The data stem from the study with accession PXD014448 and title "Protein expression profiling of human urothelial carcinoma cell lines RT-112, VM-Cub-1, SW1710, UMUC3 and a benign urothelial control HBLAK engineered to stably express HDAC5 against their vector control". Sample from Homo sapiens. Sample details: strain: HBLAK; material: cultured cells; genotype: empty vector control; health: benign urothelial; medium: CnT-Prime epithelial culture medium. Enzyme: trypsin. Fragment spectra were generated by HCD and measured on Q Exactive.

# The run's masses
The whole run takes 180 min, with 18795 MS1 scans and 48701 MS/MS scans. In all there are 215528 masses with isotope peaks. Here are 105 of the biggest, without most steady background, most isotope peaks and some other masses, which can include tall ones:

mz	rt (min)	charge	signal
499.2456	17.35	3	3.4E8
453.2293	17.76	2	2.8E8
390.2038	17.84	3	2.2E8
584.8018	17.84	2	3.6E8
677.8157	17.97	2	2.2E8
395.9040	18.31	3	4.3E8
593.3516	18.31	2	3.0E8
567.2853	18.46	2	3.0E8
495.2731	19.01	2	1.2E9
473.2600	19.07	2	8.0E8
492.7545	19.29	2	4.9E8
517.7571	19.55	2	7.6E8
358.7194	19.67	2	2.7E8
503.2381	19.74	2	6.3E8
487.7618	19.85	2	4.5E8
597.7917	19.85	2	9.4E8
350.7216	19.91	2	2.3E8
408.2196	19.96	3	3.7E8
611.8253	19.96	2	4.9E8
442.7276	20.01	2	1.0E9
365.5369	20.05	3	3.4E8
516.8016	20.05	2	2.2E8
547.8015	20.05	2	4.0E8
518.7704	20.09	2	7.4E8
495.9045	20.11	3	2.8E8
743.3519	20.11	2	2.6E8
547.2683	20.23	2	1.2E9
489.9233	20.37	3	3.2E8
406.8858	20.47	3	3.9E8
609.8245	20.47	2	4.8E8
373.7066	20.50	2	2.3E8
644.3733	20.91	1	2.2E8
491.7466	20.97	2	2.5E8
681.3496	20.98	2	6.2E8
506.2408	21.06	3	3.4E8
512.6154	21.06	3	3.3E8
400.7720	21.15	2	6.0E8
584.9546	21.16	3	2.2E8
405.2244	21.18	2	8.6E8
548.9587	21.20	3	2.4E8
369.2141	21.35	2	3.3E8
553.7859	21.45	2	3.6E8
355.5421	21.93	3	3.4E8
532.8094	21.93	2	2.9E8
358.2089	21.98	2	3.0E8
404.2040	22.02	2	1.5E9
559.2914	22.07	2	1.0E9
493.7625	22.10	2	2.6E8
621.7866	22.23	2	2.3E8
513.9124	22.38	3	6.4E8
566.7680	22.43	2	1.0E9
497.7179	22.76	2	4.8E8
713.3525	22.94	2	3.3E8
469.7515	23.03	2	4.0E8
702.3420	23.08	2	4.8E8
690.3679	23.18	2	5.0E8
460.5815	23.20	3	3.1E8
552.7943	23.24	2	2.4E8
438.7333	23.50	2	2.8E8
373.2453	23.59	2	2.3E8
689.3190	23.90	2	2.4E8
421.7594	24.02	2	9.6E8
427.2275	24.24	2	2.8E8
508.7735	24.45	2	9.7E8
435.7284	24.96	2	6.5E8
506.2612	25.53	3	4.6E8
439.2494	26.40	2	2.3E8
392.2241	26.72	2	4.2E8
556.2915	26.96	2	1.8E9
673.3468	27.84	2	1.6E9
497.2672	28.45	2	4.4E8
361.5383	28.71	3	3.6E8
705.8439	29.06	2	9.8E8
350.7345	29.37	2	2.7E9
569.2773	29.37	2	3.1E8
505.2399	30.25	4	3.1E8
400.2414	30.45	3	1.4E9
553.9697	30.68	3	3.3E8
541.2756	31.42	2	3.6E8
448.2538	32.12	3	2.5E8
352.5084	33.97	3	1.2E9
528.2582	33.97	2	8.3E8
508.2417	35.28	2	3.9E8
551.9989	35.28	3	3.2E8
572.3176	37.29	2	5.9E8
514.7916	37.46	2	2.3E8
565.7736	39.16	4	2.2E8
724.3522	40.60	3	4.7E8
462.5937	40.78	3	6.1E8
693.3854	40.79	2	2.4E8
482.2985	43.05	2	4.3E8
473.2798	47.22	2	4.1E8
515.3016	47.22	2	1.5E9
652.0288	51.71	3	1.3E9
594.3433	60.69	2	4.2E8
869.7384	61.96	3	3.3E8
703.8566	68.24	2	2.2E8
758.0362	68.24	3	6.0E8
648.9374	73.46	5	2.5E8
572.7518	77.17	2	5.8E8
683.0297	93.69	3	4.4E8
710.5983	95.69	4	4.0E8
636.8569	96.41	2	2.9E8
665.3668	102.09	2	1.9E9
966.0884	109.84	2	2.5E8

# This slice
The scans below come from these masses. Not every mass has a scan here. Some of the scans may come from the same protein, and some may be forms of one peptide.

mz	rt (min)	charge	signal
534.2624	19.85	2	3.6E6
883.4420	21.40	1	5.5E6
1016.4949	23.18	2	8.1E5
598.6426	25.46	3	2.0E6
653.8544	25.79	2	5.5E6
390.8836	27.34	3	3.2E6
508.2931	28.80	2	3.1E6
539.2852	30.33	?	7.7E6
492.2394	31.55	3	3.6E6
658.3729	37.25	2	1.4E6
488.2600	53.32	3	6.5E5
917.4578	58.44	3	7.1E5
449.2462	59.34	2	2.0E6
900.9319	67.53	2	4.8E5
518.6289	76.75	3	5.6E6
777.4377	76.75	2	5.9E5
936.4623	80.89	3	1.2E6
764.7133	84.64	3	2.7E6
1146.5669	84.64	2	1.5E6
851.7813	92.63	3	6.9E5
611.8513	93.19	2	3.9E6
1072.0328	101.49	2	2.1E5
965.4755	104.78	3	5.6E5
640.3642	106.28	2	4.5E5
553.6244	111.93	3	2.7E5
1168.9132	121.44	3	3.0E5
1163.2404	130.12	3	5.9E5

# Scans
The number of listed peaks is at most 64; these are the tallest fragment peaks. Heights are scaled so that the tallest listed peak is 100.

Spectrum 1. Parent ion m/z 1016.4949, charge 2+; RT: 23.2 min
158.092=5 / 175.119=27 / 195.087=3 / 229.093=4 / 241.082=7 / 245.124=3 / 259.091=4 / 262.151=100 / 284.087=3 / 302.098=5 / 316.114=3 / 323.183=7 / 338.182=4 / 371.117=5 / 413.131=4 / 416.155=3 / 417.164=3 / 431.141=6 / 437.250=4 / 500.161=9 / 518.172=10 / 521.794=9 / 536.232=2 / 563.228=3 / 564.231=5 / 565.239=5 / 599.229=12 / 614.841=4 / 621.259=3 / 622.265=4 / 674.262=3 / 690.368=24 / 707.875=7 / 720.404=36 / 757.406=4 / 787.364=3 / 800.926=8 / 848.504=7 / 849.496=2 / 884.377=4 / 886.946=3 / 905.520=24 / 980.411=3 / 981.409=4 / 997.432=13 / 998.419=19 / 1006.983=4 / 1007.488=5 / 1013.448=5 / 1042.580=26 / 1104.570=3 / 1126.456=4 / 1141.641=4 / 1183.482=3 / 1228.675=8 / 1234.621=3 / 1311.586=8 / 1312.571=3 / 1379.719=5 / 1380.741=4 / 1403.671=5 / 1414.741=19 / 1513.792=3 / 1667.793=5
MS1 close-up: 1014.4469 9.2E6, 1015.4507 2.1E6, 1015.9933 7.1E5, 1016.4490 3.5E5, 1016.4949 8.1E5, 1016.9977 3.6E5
Peak identities: 158.092 (y1-NH3), 175.119 (y1), 284.087 (internal EGD-H2O), 302.098 (internal EGD), 323.183 (internal HGK), 338.182 (y2), 437.250 (y3), 521.794 (y9^2), 564.231 (b11^2), 614.841 (y11^2), 707.875 (y13^2), 720.404 (y6), 757.406 (y14^2), 800.926 (y15^2), 848.504 (y7), 886.946 (y17^2), 905.520 (y8), 1007.488 (p-H2O^2), 1042.580 (y9), 1141.641 (y10), 1228.675 (y11), 1312.571 (b13), 1414.741 (y13)
Best candidate: [+43.0058]-SEGDSVGESVHGKPSVVYR
Confidence in the match: 85%
Competing matches: none found

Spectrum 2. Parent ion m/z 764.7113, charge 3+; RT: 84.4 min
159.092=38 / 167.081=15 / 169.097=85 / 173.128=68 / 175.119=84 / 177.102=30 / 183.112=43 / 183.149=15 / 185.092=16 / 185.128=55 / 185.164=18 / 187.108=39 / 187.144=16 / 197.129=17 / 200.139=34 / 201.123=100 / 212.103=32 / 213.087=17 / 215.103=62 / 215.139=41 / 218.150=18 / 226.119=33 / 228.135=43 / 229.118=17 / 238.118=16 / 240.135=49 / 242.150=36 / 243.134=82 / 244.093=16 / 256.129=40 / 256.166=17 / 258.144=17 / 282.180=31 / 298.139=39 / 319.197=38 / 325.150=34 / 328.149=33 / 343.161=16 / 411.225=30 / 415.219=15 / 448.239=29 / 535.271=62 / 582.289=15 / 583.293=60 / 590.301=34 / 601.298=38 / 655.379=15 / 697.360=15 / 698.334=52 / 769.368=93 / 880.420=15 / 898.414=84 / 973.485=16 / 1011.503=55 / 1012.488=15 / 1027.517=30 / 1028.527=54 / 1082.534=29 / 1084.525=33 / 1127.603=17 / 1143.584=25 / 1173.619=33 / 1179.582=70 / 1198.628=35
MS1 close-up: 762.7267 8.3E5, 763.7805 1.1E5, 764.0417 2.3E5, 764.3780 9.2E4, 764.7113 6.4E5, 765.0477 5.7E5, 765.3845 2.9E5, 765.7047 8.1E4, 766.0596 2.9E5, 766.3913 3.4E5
Peak identities: 187.108 (a2), 200.139 (y2-H2O), 201.123 (y2-NH3), 215.103 (b2), 218.150 (y2), 238.118 (internal PGT-H2O), 256.129 (internal PGT), 282.180 (internal PAL), 319.197 (y3), 343.161 (internal PGTS), 411.225 (internal PALE), 415.219 (b4), 448.239 (y4), 535.271 (y5), 590.301 (y11^2), 698.334 (y6), 769.368 (y7), 898.414 (y8), 1011.503 (y9), 1082.534 (y10), 1179.582 (y11)
Best candidate: VDISLENPGTSPALEAYSETAK
Confidence in the match: 99%
Competing matches: none found

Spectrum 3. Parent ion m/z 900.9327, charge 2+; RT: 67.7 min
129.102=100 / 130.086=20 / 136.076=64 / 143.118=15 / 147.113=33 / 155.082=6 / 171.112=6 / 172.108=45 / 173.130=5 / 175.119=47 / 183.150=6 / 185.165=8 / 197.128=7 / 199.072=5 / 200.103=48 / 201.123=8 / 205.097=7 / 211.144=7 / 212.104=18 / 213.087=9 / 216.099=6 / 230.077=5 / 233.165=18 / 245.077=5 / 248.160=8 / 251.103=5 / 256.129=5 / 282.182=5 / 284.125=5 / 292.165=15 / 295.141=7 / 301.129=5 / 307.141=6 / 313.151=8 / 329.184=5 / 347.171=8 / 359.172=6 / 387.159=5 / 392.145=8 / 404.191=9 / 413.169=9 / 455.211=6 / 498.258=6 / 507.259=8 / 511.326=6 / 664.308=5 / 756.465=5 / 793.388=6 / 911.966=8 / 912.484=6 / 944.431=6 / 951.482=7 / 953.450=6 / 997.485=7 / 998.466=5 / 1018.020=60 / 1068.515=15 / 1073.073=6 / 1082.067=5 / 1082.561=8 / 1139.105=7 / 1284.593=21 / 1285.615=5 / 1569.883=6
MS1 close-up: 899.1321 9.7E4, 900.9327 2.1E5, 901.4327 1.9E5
Peak identities: 129.102 (y1-H2O), 130.086 (y1-NH3), 147.113 (y1), 172.108 (a2), 200.103 (b2), 248.160 (y2), 347.171 (b3), 404.191 (b4), 507.259 (y4), 793.388 (y7), 997.485 (y9), 1068.515 (y10), 1284.593 (y12)
Best candidate: [+57.0215]-AAFGLSEAGFNTAC[+57.0215]VTK
Confidence in the match: 70%
Competing matches: none found

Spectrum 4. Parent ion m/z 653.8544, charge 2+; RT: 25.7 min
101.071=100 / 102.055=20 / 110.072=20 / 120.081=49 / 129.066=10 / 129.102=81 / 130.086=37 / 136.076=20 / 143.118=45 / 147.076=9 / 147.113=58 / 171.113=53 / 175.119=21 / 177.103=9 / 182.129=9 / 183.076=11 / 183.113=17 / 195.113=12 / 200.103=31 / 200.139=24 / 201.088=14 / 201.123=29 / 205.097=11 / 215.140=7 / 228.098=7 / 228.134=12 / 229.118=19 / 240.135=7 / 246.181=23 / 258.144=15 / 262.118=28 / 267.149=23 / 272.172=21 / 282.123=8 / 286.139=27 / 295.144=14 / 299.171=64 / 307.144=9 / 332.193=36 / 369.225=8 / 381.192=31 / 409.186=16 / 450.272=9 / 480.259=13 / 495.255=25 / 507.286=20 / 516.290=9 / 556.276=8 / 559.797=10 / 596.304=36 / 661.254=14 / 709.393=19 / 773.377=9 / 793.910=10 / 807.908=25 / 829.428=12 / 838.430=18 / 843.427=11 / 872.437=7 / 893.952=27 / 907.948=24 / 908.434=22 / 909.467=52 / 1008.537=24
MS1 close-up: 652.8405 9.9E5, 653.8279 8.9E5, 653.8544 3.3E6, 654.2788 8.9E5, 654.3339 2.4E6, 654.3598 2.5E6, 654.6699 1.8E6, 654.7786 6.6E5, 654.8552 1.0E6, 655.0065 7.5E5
Peak identities: 101.071 (immonium Q), 102.055 (immonium E), 129.102 (y1-H2O), 130.086 (y1-NH3), 136.076 (immonium Y), 143.118 (a2), 147.113 (y1), 171.113 (b2), 258.144 (y2-NH3), 299.171 (b3), 332.193 (y3), 495.255 (y4), 559.797 (y10-H2O^2), 596.304 (y5), 709.393 (y6), 838.430 (y7), 909.467 (y8), 1008.537 (y9)
Best candidate: VAQVAEITYGQK
Confidence in the match: 99%
Competing matches: none found

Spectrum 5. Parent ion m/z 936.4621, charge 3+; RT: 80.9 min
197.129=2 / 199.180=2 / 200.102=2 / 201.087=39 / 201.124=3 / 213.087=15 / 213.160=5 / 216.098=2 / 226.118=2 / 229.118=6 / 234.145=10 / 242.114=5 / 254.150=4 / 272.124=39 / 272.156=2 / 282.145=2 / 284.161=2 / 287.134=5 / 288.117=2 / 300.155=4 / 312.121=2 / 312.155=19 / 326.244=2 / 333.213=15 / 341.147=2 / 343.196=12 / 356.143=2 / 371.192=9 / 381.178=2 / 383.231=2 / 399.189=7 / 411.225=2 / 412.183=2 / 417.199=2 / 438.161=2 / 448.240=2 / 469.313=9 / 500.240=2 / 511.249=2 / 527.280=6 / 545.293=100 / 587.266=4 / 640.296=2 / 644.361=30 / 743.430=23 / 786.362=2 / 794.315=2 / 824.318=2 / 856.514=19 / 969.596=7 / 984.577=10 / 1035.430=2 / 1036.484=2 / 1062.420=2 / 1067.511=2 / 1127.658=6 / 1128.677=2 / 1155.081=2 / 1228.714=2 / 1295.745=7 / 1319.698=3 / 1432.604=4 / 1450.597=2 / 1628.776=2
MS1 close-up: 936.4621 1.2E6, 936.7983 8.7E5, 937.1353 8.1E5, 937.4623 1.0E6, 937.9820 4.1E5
Peak identities: 197.129 (internal VP), 200.102 (internal AQ), 201.087 (b2), 201.124 (internal VE-CO), 213.087 (internal PD), 213.160 (internal IV), 229.118 (internal VE), 234.145 (y2), 272.124 (b3), 282.145 (internal EAV-H2O), 287.134 (internal SAQ), 288.117 (internal ESA), 300.155 (internal EAV), 312.155 (internal VPD), 326.244 (internal LIV), 333.213 (y3), 343.196 (a4), 371.192 (b4), 399.189 (internal PDVS), 411.225 (internal VVPD), 448.240 (y4), 527.280 (y5-H2O), 545.293 (y5), 587.266 (b6), 640.296 (b7-H2O), 644.361 (y6), 743.430 (y7), 786.362 (b8), 856.514 (y8), 969.596 (y9), 1127.658 (y11), 1228.714 (y12), 1432.604 (b14)
Best candidate: AEAVESAQAGDKC[+57.0215]DFTGTLIVVPDVSK
Confidence in the match: 99%
Competing matches: none found

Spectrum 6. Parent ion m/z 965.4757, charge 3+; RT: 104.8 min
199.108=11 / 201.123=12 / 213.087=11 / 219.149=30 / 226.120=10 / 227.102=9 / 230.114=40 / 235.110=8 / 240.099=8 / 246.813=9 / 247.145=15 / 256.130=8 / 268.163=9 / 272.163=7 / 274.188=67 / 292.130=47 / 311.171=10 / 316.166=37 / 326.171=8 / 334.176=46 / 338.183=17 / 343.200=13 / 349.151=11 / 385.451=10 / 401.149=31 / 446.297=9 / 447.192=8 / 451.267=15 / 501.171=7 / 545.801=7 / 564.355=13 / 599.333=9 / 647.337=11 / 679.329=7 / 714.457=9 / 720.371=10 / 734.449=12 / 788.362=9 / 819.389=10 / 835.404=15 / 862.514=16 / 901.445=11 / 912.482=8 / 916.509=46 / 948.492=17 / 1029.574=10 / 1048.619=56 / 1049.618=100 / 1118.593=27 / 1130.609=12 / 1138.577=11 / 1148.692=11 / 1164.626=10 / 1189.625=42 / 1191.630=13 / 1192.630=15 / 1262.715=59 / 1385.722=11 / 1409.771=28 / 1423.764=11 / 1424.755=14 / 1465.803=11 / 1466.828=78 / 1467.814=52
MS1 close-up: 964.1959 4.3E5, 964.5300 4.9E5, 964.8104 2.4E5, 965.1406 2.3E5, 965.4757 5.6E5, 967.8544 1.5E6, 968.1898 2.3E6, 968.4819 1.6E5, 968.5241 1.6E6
Peak identities: 219.149 (a2), 247.145 (b2), 274.188 (y2), 316.166 (b3-H2O), 334.176 (b3), 714.457 (y6), 916.509 (y8), 1189.625 (y10)
Best candidate: VFSIPFHKDC[+57.0215]GEDGLC[+57.0215]ISDLVLDVR picked at isotope +3
Confidence in the match: 90%
Competing matches: none found

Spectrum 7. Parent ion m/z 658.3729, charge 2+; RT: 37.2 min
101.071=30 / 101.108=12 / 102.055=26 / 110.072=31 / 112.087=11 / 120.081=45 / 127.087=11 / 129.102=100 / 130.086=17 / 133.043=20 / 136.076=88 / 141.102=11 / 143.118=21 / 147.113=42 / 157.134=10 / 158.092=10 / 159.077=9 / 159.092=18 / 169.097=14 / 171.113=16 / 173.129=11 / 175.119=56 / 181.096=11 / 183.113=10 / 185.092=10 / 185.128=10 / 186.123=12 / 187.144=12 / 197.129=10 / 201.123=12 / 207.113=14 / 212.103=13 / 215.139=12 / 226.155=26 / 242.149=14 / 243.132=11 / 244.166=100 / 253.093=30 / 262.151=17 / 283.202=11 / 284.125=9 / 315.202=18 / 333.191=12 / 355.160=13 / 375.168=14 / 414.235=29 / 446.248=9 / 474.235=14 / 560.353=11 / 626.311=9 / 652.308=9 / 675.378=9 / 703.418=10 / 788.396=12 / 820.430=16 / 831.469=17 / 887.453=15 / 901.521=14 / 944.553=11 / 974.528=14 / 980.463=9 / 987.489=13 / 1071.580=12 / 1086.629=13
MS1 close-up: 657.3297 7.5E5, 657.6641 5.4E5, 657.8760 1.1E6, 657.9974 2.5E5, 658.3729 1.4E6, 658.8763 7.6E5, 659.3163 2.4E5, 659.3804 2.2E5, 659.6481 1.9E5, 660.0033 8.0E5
Peak identities: 101.071 (a1), 112.087 (immonium R-NH3), 158.092 (y1-NH3), 175.119 (y1), 212.103 (b2-H2O), 284.125 (b3-NH3), 355.160 (b4-NH3), 831.469 (y7), 944.553 (y8), 1086.629 (y10)
Best candidate: QTAALQQVLSTR
Confidence in the match: 90%
Competing matches: none found

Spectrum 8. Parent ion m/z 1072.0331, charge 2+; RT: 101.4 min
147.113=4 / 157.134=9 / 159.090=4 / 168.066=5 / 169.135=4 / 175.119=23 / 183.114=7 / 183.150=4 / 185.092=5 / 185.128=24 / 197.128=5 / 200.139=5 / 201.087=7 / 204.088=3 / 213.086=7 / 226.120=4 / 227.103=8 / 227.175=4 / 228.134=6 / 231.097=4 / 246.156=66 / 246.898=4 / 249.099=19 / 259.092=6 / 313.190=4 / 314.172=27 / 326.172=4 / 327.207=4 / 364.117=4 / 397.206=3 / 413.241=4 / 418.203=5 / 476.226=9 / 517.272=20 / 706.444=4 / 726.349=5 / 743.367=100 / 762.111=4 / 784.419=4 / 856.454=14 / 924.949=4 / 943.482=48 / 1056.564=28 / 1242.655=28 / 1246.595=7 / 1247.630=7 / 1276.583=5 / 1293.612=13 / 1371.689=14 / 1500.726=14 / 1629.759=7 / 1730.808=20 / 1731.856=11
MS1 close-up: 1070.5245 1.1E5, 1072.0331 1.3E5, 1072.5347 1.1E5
Peak identities: 157.134 (a2), 159.090 (immonium W), 175.119 (y1), 185.128 (b2), 201.087 (internal AE), 213.086 (internal TE-H2O), 227.103 (internal PE), 231.097 (internal TE), 246.156 (y2), 259.092 (internal EE), 314.172 (b3), 326.172 (internal PEV), 413.241 (b4), 418.203 (y4), 517.272 (y5), 726.349 (y7-NH3), 743.367 (y7), 856.454 (y8), 943.482 (y9), 1056.564 (y10), 1242.655 (y11), 1371.689 (y12), 1500.726 (y13), 1629.759 (y14), 1730.808 (y15)
Best candidate: LAEVTEEEWLSIPEVGDAR
Confidence in the match: 99%
Competing matches: none found

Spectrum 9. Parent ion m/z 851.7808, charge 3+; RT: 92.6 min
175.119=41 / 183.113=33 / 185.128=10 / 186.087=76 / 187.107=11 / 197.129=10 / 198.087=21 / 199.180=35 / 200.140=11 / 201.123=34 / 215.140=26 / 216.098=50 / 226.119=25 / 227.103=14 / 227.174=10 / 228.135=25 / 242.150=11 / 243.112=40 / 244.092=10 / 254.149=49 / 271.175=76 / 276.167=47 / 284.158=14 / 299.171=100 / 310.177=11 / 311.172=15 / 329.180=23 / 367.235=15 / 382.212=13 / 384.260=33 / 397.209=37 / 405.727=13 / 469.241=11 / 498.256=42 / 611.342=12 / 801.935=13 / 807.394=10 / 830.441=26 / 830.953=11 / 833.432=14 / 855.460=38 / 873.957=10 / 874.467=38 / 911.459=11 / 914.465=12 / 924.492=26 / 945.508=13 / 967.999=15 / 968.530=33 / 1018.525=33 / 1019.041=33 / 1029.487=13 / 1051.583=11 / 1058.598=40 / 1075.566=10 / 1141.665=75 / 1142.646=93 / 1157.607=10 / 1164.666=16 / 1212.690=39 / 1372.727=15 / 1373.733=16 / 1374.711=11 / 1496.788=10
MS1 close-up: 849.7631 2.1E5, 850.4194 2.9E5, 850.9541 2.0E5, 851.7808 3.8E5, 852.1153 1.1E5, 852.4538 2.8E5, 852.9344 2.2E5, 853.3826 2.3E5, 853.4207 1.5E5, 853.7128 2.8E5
Peak identities: no ion series assigned
Best candidate: not identified

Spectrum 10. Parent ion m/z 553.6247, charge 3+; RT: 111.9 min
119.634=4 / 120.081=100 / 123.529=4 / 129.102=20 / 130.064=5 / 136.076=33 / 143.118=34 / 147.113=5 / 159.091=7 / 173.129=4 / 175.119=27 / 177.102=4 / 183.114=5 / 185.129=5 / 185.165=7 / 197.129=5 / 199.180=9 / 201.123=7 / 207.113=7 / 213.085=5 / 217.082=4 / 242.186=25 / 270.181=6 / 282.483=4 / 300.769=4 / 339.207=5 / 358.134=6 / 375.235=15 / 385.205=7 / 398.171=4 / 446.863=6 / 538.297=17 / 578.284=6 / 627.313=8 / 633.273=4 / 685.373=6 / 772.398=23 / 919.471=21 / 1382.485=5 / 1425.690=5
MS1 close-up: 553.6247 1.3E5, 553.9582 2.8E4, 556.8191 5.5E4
Peak identities: 120.081 (immonium F), 136.076 (immonium Y), 143.118 (a1), 173.129 (internal LS-CO), 175.119 (y1), 183.114 (internal LS-H2O), 201.123 (internal LS), 242.186 (a2), 270.181 (b2), 358.134 (internal DQN), 375.235 (y3), 385.205 (b3), 398.171 (internal SFY), 538.297 (y4), 627.313 (b5), 685.373 (y5), 772.398 (y6), 919.471 (y7)
Best candidate: [+57.0215]-LVDQNIFSFYLSR
Confidence in the match: 70%
Competing matches: none found

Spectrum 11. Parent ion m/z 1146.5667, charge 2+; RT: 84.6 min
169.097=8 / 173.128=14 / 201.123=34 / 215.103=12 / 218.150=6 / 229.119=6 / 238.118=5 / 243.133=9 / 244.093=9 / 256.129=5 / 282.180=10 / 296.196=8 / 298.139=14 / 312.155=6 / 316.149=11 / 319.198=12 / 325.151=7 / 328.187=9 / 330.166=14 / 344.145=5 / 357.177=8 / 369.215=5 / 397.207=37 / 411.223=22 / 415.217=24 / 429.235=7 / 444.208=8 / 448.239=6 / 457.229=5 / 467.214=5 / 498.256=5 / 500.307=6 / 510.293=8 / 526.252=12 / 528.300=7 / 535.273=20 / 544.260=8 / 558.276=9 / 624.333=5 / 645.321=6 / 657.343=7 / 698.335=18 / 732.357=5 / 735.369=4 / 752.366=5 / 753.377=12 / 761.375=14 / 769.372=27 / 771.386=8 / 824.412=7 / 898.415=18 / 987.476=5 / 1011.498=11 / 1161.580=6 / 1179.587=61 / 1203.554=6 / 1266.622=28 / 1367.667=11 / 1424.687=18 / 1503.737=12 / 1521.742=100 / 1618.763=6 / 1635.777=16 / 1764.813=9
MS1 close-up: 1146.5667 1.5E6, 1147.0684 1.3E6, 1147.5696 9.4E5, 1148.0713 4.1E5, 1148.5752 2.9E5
The same neutral mass as scan 2, in a different charge state and at about the same time. Shared peaks include scan 2's y3, y4, y5, y6, y7, y8, y9 and y11.
Peak identities: 169.097 (internal PA), 201.123 (y2-NH3), 215.103 (b2), 218.150 (y2), 229.119 (internal DI), 238.118 (internal PGT-H2O), 243.133 (internal LE), 244.093 (internal EN), 256.129 (internal PGT), 282.180 (internal PAL), 298.139 (internal DIS-H2O), 312.155 (internal SLE-H2O), 316.149 (internal DIS), 319.198 (y3), 328.187 (b3), 330.166 (internal SLE), 357.177 (internal LEN), 369.215 (internal SPAL), 397.207 (b4-H2O), 411.223 (internal PALE), 415.217 (b4), 429.235 (internal DISL), 444.208 (internal SLEN), 448.239 (y4), 500.307 (a5), 510.293 (b5-H2O), 528.300 (b5), 535.273 (y5), 645.321 (internal PALEAY), 657.343 (b6), 698.335 (y6), 752.366 (y15-H2O^2), 753.377 (b7-H2O), 761.375 (y15^2), 769.372 (y7), 771.386 (b7), 898.415 (y8), 1011.498 (y9), 1161.580 (y11-H2O), 1179.587 (y11), 1266.622 (y12), 1367.667 (y13), 1424.687 (y14), 1503.737 (y15-H2O), 1521.742 (y15), 1618.763 (y16-NH3), 1635.777 (y16), 1764.813 (y17)
Best candidate: VDISLENPGTSPALEAYSETAK
Confidence in the match: 99%
Competing matches: none found

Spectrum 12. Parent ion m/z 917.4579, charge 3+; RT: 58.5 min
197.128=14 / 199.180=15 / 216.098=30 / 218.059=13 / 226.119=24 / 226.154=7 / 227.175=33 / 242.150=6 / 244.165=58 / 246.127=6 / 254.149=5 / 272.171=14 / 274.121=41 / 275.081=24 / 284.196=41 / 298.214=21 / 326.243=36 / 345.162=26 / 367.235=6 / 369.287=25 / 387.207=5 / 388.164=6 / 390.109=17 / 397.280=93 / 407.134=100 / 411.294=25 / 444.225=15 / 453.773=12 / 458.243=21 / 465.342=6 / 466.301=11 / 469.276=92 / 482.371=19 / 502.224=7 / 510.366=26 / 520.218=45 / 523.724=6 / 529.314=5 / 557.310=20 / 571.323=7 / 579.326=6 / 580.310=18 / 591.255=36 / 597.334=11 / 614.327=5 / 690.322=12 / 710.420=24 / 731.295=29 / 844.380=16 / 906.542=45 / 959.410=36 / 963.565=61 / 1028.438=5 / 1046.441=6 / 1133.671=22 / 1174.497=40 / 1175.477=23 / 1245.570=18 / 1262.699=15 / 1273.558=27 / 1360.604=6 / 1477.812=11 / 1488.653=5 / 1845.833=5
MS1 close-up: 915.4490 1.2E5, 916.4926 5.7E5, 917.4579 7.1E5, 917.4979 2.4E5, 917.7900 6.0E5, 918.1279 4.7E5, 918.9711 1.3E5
Peak identities: 226.154 (y2-H2O), 244.165 (y2), 254.149 (internal GPV), 367.235 (internal LGPV), 453.773 (y8^2), 469.276 (y4), 502.224 (b4), 523.724 (b9^2), 580.310 (y5-NH3), 597.334 (y5), 710.420 (y6), 731.295 (b6), 844.380 (b7), 906.542 (y8), 959.410 (b8), 963.565 (y9), 1028.438 (b9-H2O), 1046.441 (b9), 1133.671 (y11), 1174.497 (b10), 1245.570 (a11), 1262.699 (y12), 1273.558 (b11), 1360.604 (b12), 1477.812 (y14), 1488.653 (b13)
Best candidate: TREDNDLDSQVSQEGLGPVLQPQPK
Confidence in the match: 99%
Competing matches: none found

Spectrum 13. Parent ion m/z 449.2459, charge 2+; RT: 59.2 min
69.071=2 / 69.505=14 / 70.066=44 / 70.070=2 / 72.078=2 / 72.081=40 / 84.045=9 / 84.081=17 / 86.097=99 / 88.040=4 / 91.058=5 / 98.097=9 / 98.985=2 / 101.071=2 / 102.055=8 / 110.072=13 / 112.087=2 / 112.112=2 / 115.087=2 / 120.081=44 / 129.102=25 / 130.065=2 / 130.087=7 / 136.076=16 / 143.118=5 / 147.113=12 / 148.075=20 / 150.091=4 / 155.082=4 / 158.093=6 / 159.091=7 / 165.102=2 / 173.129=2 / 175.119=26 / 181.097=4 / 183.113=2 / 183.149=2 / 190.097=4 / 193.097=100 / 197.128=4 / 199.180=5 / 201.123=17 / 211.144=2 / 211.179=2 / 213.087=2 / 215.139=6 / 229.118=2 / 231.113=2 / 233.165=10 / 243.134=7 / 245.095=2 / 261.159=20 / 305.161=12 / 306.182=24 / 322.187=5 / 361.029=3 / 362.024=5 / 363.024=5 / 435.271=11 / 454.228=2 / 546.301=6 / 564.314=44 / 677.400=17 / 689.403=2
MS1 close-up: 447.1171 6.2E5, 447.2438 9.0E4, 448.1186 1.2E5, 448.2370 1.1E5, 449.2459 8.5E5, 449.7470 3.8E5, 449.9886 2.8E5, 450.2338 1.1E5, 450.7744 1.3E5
Peak identities: 86.097 (immonium L/I), 88.040 (immonium D), 112.087 (immonium R-NH3), 120.081 (immonium F), 158.093 (y1-NH3), 173.129 (a2), 175.119 (y1), 183.113 (b2-H2O), 201.123 (b2), 305.161 (y2-NH3), 322.187 (y2), 435.271 (y3)
Best candidate: SLFDLFR
Confidence in the match: 75%
Competing matches: none found

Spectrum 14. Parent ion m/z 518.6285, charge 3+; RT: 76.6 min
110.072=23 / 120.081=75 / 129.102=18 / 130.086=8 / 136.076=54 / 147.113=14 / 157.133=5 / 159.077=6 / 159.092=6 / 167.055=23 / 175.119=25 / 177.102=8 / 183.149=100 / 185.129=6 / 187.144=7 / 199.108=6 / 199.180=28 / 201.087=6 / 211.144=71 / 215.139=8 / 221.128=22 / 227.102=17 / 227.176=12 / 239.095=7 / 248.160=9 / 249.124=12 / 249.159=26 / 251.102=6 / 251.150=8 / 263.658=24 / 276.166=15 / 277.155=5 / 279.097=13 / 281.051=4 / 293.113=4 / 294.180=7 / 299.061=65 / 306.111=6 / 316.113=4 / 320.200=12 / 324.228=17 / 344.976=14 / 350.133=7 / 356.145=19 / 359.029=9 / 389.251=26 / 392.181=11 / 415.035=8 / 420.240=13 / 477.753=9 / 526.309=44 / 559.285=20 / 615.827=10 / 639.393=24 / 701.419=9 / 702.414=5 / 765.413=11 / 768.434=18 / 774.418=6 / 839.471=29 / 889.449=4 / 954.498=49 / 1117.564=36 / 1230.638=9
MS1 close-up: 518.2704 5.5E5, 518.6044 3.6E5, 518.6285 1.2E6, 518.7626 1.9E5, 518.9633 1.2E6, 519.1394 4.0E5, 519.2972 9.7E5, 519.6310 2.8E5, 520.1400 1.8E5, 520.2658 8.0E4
Peak identities: 110.072 (immonium H), 136.076 (immonium Y), 175.119 (y1), 183.149 (a2), 187.144 (internal LT-CO), 199.180 (internal LL-CO), 201.087 (internal AE), 211.144 (b2), 215.139 (internal LT), 227.176 (internal LL), 249.159 (internal LY-CO), 251.102 (internal YD-CO), 251.150 (internal IH), 263.658 (y4^2), 276.166 (y2), 277.155 (internal LY), 279.097 (internal YD), 316.113 (internal DAE), 320.200 (y5^2), 324.228 (b3), 350.133 (internal YDA), 389.251 (y3), 392.181 (internal LYD), 420.240 (y7^2), 477.753 (y8^2), 526.309 (y4), 559.285 (y9^2), 615.827 (y10^2), 639.393 (y5), 768.434 (y6), 839.471 (y7), 954.498 (y8), 1117.564 (y9), 1230.638 (y10)
Best candidate: IPLLYDAEIHLTR
Confidence in the match: 99%
Competing matches: none found

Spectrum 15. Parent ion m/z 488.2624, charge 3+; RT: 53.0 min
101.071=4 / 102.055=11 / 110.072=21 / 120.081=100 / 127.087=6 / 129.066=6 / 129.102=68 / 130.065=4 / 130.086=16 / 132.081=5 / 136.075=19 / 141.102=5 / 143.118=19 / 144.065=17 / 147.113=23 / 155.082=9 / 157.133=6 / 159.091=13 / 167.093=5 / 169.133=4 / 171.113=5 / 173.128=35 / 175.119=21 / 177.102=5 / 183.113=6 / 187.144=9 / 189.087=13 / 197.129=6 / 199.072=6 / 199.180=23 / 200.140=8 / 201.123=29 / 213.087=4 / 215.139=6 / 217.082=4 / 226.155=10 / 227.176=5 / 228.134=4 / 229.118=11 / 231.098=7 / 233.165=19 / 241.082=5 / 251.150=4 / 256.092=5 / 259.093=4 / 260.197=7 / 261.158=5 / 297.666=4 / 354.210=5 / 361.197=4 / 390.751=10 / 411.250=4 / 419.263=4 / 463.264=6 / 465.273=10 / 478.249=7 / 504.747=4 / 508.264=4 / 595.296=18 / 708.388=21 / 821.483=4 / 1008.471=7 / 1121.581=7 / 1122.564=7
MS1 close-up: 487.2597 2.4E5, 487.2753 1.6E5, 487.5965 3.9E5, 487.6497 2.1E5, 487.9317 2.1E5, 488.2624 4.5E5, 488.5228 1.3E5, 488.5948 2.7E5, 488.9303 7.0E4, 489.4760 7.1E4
Peak identities: 110.072 (immonium H), 129.102 (y1-H2O), 130.086 (y1-NH3), 147.113 (y1), 159.091 (immonium W), 199.180 (a2), 227.176 (b2), 478.249 (y3), 504.747 (y7^2), 1008.471 (y7), 1121.581 (y8), 1122.564 (b9)
Best candidate: LLDIAC[+57.0215]WIHH[+57.0215]K
Confidence in the match: 35%
Competing matches: LLDIAC[+57.0215]WIH[+57.0215]HK, probability 35%

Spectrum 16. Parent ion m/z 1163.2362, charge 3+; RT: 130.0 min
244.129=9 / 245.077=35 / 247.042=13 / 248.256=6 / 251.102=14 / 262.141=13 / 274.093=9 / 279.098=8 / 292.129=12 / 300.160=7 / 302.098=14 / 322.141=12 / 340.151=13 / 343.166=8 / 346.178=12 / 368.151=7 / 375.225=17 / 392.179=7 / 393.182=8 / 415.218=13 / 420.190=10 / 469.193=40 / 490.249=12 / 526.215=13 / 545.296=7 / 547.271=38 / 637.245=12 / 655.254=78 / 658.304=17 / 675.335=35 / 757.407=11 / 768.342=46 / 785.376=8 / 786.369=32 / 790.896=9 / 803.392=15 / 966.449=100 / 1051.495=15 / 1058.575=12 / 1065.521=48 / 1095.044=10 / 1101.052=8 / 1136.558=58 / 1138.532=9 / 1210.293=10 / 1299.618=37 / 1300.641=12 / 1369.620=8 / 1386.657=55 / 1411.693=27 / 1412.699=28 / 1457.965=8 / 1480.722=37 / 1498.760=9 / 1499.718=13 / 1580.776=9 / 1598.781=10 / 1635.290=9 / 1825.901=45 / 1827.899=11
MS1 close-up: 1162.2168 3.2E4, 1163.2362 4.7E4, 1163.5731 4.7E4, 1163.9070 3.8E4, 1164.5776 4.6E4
Peak identities: 244.129 (y2-H2O), 245.077 (internal DE), 251.102 (internal SY), 262.141 (y2), 279.098 (internal DY), 292.129 (internal YQ), 302.098 (internal DEG), 322.141 (b3-H2O), 340.151 (b3), 375.225 (y3), 392.179 (internal LDY), 415.218 (internal SVLD), 420.190 (internal YQQ), 469.193 (b4), 490.249 (y4), 526.215 (b5), 547.271 (y5), 637.245 (b6-H2O), 655.254 (b6), 658.304 (y6-NH3), 675.335 (y6), 768.342 (b7), 785.376 (y7-H2O), 786.369 (y7-NH3), 790.896 (b15-NH3^2), 803.392 (y7), 966.449 (y8), 1051.495 (b10-H2O), 1065.521 (y9), 1095.044 (b20^2), 1136.558 (y10), 1299.618 (y11), 1369.620 (y12-NH3), 1386.657 (y12), 1411.693 (b13), 1412.699 (b13 isotope), 1480.722 (b14-H2O), 1499.718 (y13), 1580.776 (b15-NH3), 1825.901 (b17)
Best candidate: [-17.0265]-QLDEGEISTIDKVSVLDYLSYAVYQQGDLDK
Confidence in the match: 99%
Competing matches: none found

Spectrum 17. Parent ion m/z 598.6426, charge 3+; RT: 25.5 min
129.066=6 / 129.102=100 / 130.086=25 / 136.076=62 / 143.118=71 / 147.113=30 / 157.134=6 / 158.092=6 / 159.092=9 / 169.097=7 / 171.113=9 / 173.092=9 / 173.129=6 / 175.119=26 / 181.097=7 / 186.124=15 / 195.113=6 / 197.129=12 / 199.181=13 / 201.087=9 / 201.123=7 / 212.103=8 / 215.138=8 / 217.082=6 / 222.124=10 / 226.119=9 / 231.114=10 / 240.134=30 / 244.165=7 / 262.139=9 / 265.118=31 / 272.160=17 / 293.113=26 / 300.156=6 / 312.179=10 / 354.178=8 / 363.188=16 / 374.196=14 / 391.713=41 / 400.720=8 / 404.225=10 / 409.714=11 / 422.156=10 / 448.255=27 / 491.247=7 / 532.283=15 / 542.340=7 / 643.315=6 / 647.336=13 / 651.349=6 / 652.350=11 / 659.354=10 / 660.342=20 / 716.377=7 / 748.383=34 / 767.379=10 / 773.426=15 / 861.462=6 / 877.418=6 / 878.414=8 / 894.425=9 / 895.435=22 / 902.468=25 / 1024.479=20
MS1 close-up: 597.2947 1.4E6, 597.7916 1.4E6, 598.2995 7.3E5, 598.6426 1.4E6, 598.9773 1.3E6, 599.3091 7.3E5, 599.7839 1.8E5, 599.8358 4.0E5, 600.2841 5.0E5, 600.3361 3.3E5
Peak identities: 129.102 (y1-H2O), 130.086 (y1-NH3), 136.076 (immonium Y), 147.113 (y1), 173.092 (y3-H2O^2), 226.119 (b4-H2O^2), 240.134 (b2-H2O), 262.139 (y2), 272.160 (internal LTG), 354.178 (b3-H2O), 363.188 (y3), 491.247 (y4), 647.336 (y6), 716.377 (b12^2), 748.383 (y7), 861.462 (y8)
Best candidate: EKNPLM[+57.0215]YLTGVQTDK
Confidence in the match: 40%
Competing matches: none found

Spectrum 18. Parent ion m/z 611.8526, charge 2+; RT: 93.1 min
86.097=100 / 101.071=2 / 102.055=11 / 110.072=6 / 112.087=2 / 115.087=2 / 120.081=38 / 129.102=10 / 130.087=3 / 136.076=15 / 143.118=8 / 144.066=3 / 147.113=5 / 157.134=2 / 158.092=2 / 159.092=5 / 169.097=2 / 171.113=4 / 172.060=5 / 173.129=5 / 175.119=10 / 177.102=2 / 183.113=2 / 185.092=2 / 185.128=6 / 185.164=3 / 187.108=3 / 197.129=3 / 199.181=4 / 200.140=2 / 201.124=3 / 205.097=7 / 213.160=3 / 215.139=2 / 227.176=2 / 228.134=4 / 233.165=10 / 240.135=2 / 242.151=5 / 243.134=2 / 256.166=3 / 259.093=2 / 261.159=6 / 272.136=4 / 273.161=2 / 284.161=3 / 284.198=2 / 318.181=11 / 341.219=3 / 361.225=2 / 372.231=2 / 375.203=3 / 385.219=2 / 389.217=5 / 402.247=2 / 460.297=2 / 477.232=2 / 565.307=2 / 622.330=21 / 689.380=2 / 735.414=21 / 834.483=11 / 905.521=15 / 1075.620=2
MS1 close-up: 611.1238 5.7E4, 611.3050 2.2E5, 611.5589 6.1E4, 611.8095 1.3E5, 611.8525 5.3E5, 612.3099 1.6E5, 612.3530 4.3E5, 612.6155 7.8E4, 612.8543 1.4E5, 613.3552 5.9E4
Peak identities: 86.097 (immonium L/I), 112.087 (immonium R-NH3), 120.081 (immonium F), 136.076 (immonium Y), 143.118 (internal GI-CO), 157.134 (internal IA-CO), 158.092 (y1-NH3), 171.113 (internal GI), 175.119 (y1), 177.102 (a2), 185.128 (internal IA), 185.164 (internal VL-CO), 200.140 (internal LN-CO), 205.097 (b2), 213.160 (internal VL), 228.134 (internal LN), 242.151 (internal GIA), 272.136 (y2-NH3), 284.198 (internal IAV), 318.181 (b3), 341.219 (internal GIAV), 361.225 (a4), 385.219 (y3-NH3), 389.217 (b4), 402.247 (y3), 565.307 (y4), 622.330 (y5), 735.414 (y6), 834.483 (y7), 905.521 (y8), 1075.620 (y10)
Best candidate: FGIAVLGYLNR
Confidence in the match: 99%
Competing matches: none found

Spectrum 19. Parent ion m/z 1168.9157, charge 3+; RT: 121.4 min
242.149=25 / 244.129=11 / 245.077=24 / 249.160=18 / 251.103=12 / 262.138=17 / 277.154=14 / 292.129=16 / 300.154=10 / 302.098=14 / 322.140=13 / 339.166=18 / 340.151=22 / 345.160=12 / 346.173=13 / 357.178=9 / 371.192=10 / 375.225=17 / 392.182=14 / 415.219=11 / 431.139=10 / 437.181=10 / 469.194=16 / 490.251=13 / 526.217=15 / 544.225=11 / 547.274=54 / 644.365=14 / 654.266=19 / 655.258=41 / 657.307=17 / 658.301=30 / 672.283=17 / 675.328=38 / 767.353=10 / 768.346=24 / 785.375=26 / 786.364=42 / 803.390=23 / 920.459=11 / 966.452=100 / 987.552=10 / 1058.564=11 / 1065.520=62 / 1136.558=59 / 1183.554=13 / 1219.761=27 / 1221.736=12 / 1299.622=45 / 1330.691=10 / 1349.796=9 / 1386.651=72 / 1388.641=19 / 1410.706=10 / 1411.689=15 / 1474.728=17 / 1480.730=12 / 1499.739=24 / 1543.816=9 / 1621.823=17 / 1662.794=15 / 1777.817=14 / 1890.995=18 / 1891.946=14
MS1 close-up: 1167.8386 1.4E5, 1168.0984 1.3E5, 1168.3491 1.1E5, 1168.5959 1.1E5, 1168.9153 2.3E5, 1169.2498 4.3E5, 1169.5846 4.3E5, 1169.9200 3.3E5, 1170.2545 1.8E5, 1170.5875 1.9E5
Compared with scan 16, this peptide measures about 17.04 Da heavier. Recurring here: that scan's y6, y7, y8, y9, y10, y11, y12 and y13. Shifted by that mass: that scan's b6 to 672.283, b7 to 785.375.
Peak identities: 242.149 (b2), 244.129 (y2-H2O), 245.077 (internal DE), 249.160 (internal YL-CO), 251.103 (internal SY), 262.138 (y2), 277.154 (internal YL), 292.129 (internal YQ), 300.154 (internal GEI), 302.098 (internal DEG), 322.140 (internal SYA), 339.166 (b3-H2O), 340.151 (b3-NH3), 357.178 (b3), 375.225 (y3), 392.182 (internal LDY), 415.219 (internal SVLD), 431.139 (internal DEGE), 469.194 (b4-NH3), 490.251 (y4), 526.217 (b5-NH3), 547.274 (y5), 654.266 (b6-H2O), 655.258 (b6-NH3), 658.301 (y6-NH3), 672.283 (b6), 675.328 (y6), 767.353 (b7-H2O), 768.346 (b7-NH3), 785.375 (b7), 786.364 (y7-NH3), 803.390 (y7), 966.452 (y8), 1065.520 (y9), 1136.558 (y10), 1183.554 (b11-H2O), 1299.622 (y11), 1386.651 (y12), 1410.706 (b13-H2O), 1411.689 (b13-NH3), 1499.739 (y13), 1662.794 (y14), 1777.817 (y15)
Best candidate: QLDEGEISTIDKVSVLDYLSYAVYQQGDLDK
Confidence in the match: 99%
Competing matches: none found

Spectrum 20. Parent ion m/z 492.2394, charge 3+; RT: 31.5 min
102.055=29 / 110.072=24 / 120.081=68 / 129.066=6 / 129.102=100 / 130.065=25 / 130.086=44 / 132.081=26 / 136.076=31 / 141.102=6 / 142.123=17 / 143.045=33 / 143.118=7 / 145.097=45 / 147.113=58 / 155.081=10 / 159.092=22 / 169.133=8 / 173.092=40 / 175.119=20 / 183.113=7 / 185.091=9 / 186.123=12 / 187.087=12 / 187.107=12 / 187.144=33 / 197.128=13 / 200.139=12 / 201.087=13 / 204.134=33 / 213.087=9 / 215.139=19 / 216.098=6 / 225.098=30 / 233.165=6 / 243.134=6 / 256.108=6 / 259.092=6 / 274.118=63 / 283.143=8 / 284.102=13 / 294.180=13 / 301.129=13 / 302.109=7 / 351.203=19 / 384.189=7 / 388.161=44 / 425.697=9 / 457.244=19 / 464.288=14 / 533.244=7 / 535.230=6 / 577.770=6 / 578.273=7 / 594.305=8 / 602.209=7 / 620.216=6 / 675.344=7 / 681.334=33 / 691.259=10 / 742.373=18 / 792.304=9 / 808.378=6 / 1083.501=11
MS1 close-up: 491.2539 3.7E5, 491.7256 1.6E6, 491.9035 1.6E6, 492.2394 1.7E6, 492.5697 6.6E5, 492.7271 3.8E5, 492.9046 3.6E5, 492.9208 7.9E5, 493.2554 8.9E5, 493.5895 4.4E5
Peak identities: 102.055 (immonium E), 120.081 (immonium F), 129.102 (y1-H2O), 130.086 (y1-NH3), 147.113 (y1), 533.244 (b8-H2O^2), 577.770 (b9^2), 578.273 (b9^2 isotope), 808.378 (b6-NH3), 1083.501 (b8)
Best candidate: K[+58.0055]FSKEFEEASSK
Confidence in the match: 30%
Competing matches: none found

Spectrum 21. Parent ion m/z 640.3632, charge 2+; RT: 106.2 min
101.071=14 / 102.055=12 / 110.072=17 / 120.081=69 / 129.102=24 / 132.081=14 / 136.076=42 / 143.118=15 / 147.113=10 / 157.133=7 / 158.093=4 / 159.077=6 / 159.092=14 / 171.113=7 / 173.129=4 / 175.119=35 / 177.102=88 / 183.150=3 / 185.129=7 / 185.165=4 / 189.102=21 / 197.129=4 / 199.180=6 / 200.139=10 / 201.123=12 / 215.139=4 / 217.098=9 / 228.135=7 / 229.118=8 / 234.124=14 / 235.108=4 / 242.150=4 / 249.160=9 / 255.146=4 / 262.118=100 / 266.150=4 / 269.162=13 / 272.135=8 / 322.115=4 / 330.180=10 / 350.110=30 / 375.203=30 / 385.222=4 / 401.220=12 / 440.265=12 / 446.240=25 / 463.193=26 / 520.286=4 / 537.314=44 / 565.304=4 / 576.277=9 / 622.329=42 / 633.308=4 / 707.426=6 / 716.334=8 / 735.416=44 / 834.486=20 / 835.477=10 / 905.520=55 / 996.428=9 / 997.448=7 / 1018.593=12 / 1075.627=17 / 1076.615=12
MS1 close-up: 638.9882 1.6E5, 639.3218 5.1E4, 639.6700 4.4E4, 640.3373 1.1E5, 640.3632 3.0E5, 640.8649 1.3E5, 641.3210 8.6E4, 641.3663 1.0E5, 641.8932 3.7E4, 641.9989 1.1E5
Compared with scan 18, the neutral mass is about 57.02 Da heavier. The peaks in common include scan 18's y1, y4, y5, y6, y7, y8 and y10. Moved by the same mass: that scan's b2 to 262.118, b3 to 375.203, b4 to 446.240.
Peak identities: 120.081 (immonium F), 136.076 (immonium Y), 143.118 (internal GI-CO), 157.133 (internal IA-CO), 158.093 (y1-NH3), 171.113 (internal GI), 175.119 (y1), 177.102 (a1), 185.129 (internal IA), 200.139 (internal LN-CO), 228.135 (internal LN), 234.124 (a2), 242.150 (internal GIA), 262.118 (b2), 272.135 (y2-NH3), 375.203 (b3), 385.222 (y3-NH3), 446.240 (b4), 565.304 (y4), 622.329 (y5), 735.416 (y6), 834.486 (y7), 905.520 (y8), 1075.627 (y10)
Best candidate: [+57.0215]-FGIAVLGYLNR
Confidence in the match: 85%
Competing matches: none found

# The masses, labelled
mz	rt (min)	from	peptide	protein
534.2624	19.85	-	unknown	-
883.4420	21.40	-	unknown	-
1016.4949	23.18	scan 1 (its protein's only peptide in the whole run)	[+43.0058]-SEGDSVGESVHGKPSVVYR	RER1 (rests on one peptide)
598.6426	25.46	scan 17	EKNPLM[+57.0215]YLTGVQTDK (only a guess)	ITGA2, if the peptide is right
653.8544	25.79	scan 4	VAQVAEITYGQK	ERLIN2
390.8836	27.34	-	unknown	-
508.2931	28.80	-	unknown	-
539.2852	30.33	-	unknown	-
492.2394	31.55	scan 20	K[+58.0055]FSKEFEEASSK (only a guess)	RPRD2, if the peptide is right
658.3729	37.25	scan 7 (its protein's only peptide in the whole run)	QTAALQQVLSTR	MED16 (rests on one peptide)
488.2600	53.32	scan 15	LLDIAC[+57.0215]WIHH[+57.0215]K (only a guess)	CTSD, if the peptide is right
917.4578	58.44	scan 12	TREDNDLDSQVSQEGLGPVLQPQPK	HAX1
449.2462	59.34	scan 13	SLFDLFR (uncertain)	HAX1, if the peptide is right
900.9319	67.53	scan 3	[+57.0215]-AAFGLSEAGFNTAC[+57.0215]VTK (uncertain)	SDHA, if the peptide is right
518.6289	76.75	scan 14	IPLLYDAEIHLTR	ITGA2
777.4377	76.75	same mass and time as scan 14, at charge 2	IPLLYDAEIHLTR	ITGA2
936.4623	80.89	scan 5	AEAVESAQAGDKC[+57.0215]DFTGTLIVVPDVSK	MCM6
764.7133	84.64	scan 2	VDISLENPGTSPALEAYSETAK	ITGA2
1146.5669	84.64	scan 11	VDISLENPGTSPALEAYSETAK	ITGA2
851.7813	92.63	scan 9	unknown	-
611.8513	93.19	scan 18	FGIAVLGYLNR	ITGA2
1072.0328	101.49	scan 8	LAEVTEEEWLSIPEVGDAR	PRPF6
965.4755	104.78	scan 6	VFSIPFHKDC[+57.0215]GEDGLC[+57.0215]ISDLVLDVR picked at isotope +3	ITGA2
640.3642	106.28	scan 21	[+57.0215]-FGIAVLGYLNR	ITGA2
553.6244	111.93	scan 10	[+57.0215]-LVDQNIFSFYLSR (uncertain)	CTSD, if the peptide is right
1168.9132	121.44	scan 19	QLDEGEISTIDKVSVLDYLSYAVYQQGDLDK	P4HA1
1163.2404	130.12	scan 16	[-17.0265]-QLDEGEISTIDKVSVLDYLSYAVYQQGDLDK	P4HA1

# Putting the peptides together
- Scans 2, 6, 11, 14, 18 and 21: 4 peptides of Integrin alpha-2 (ITGA2, P17301). These scans cover residues 307-317, 758-804 and 930-942 of its 1181 residues. Scan 17 may belong here too.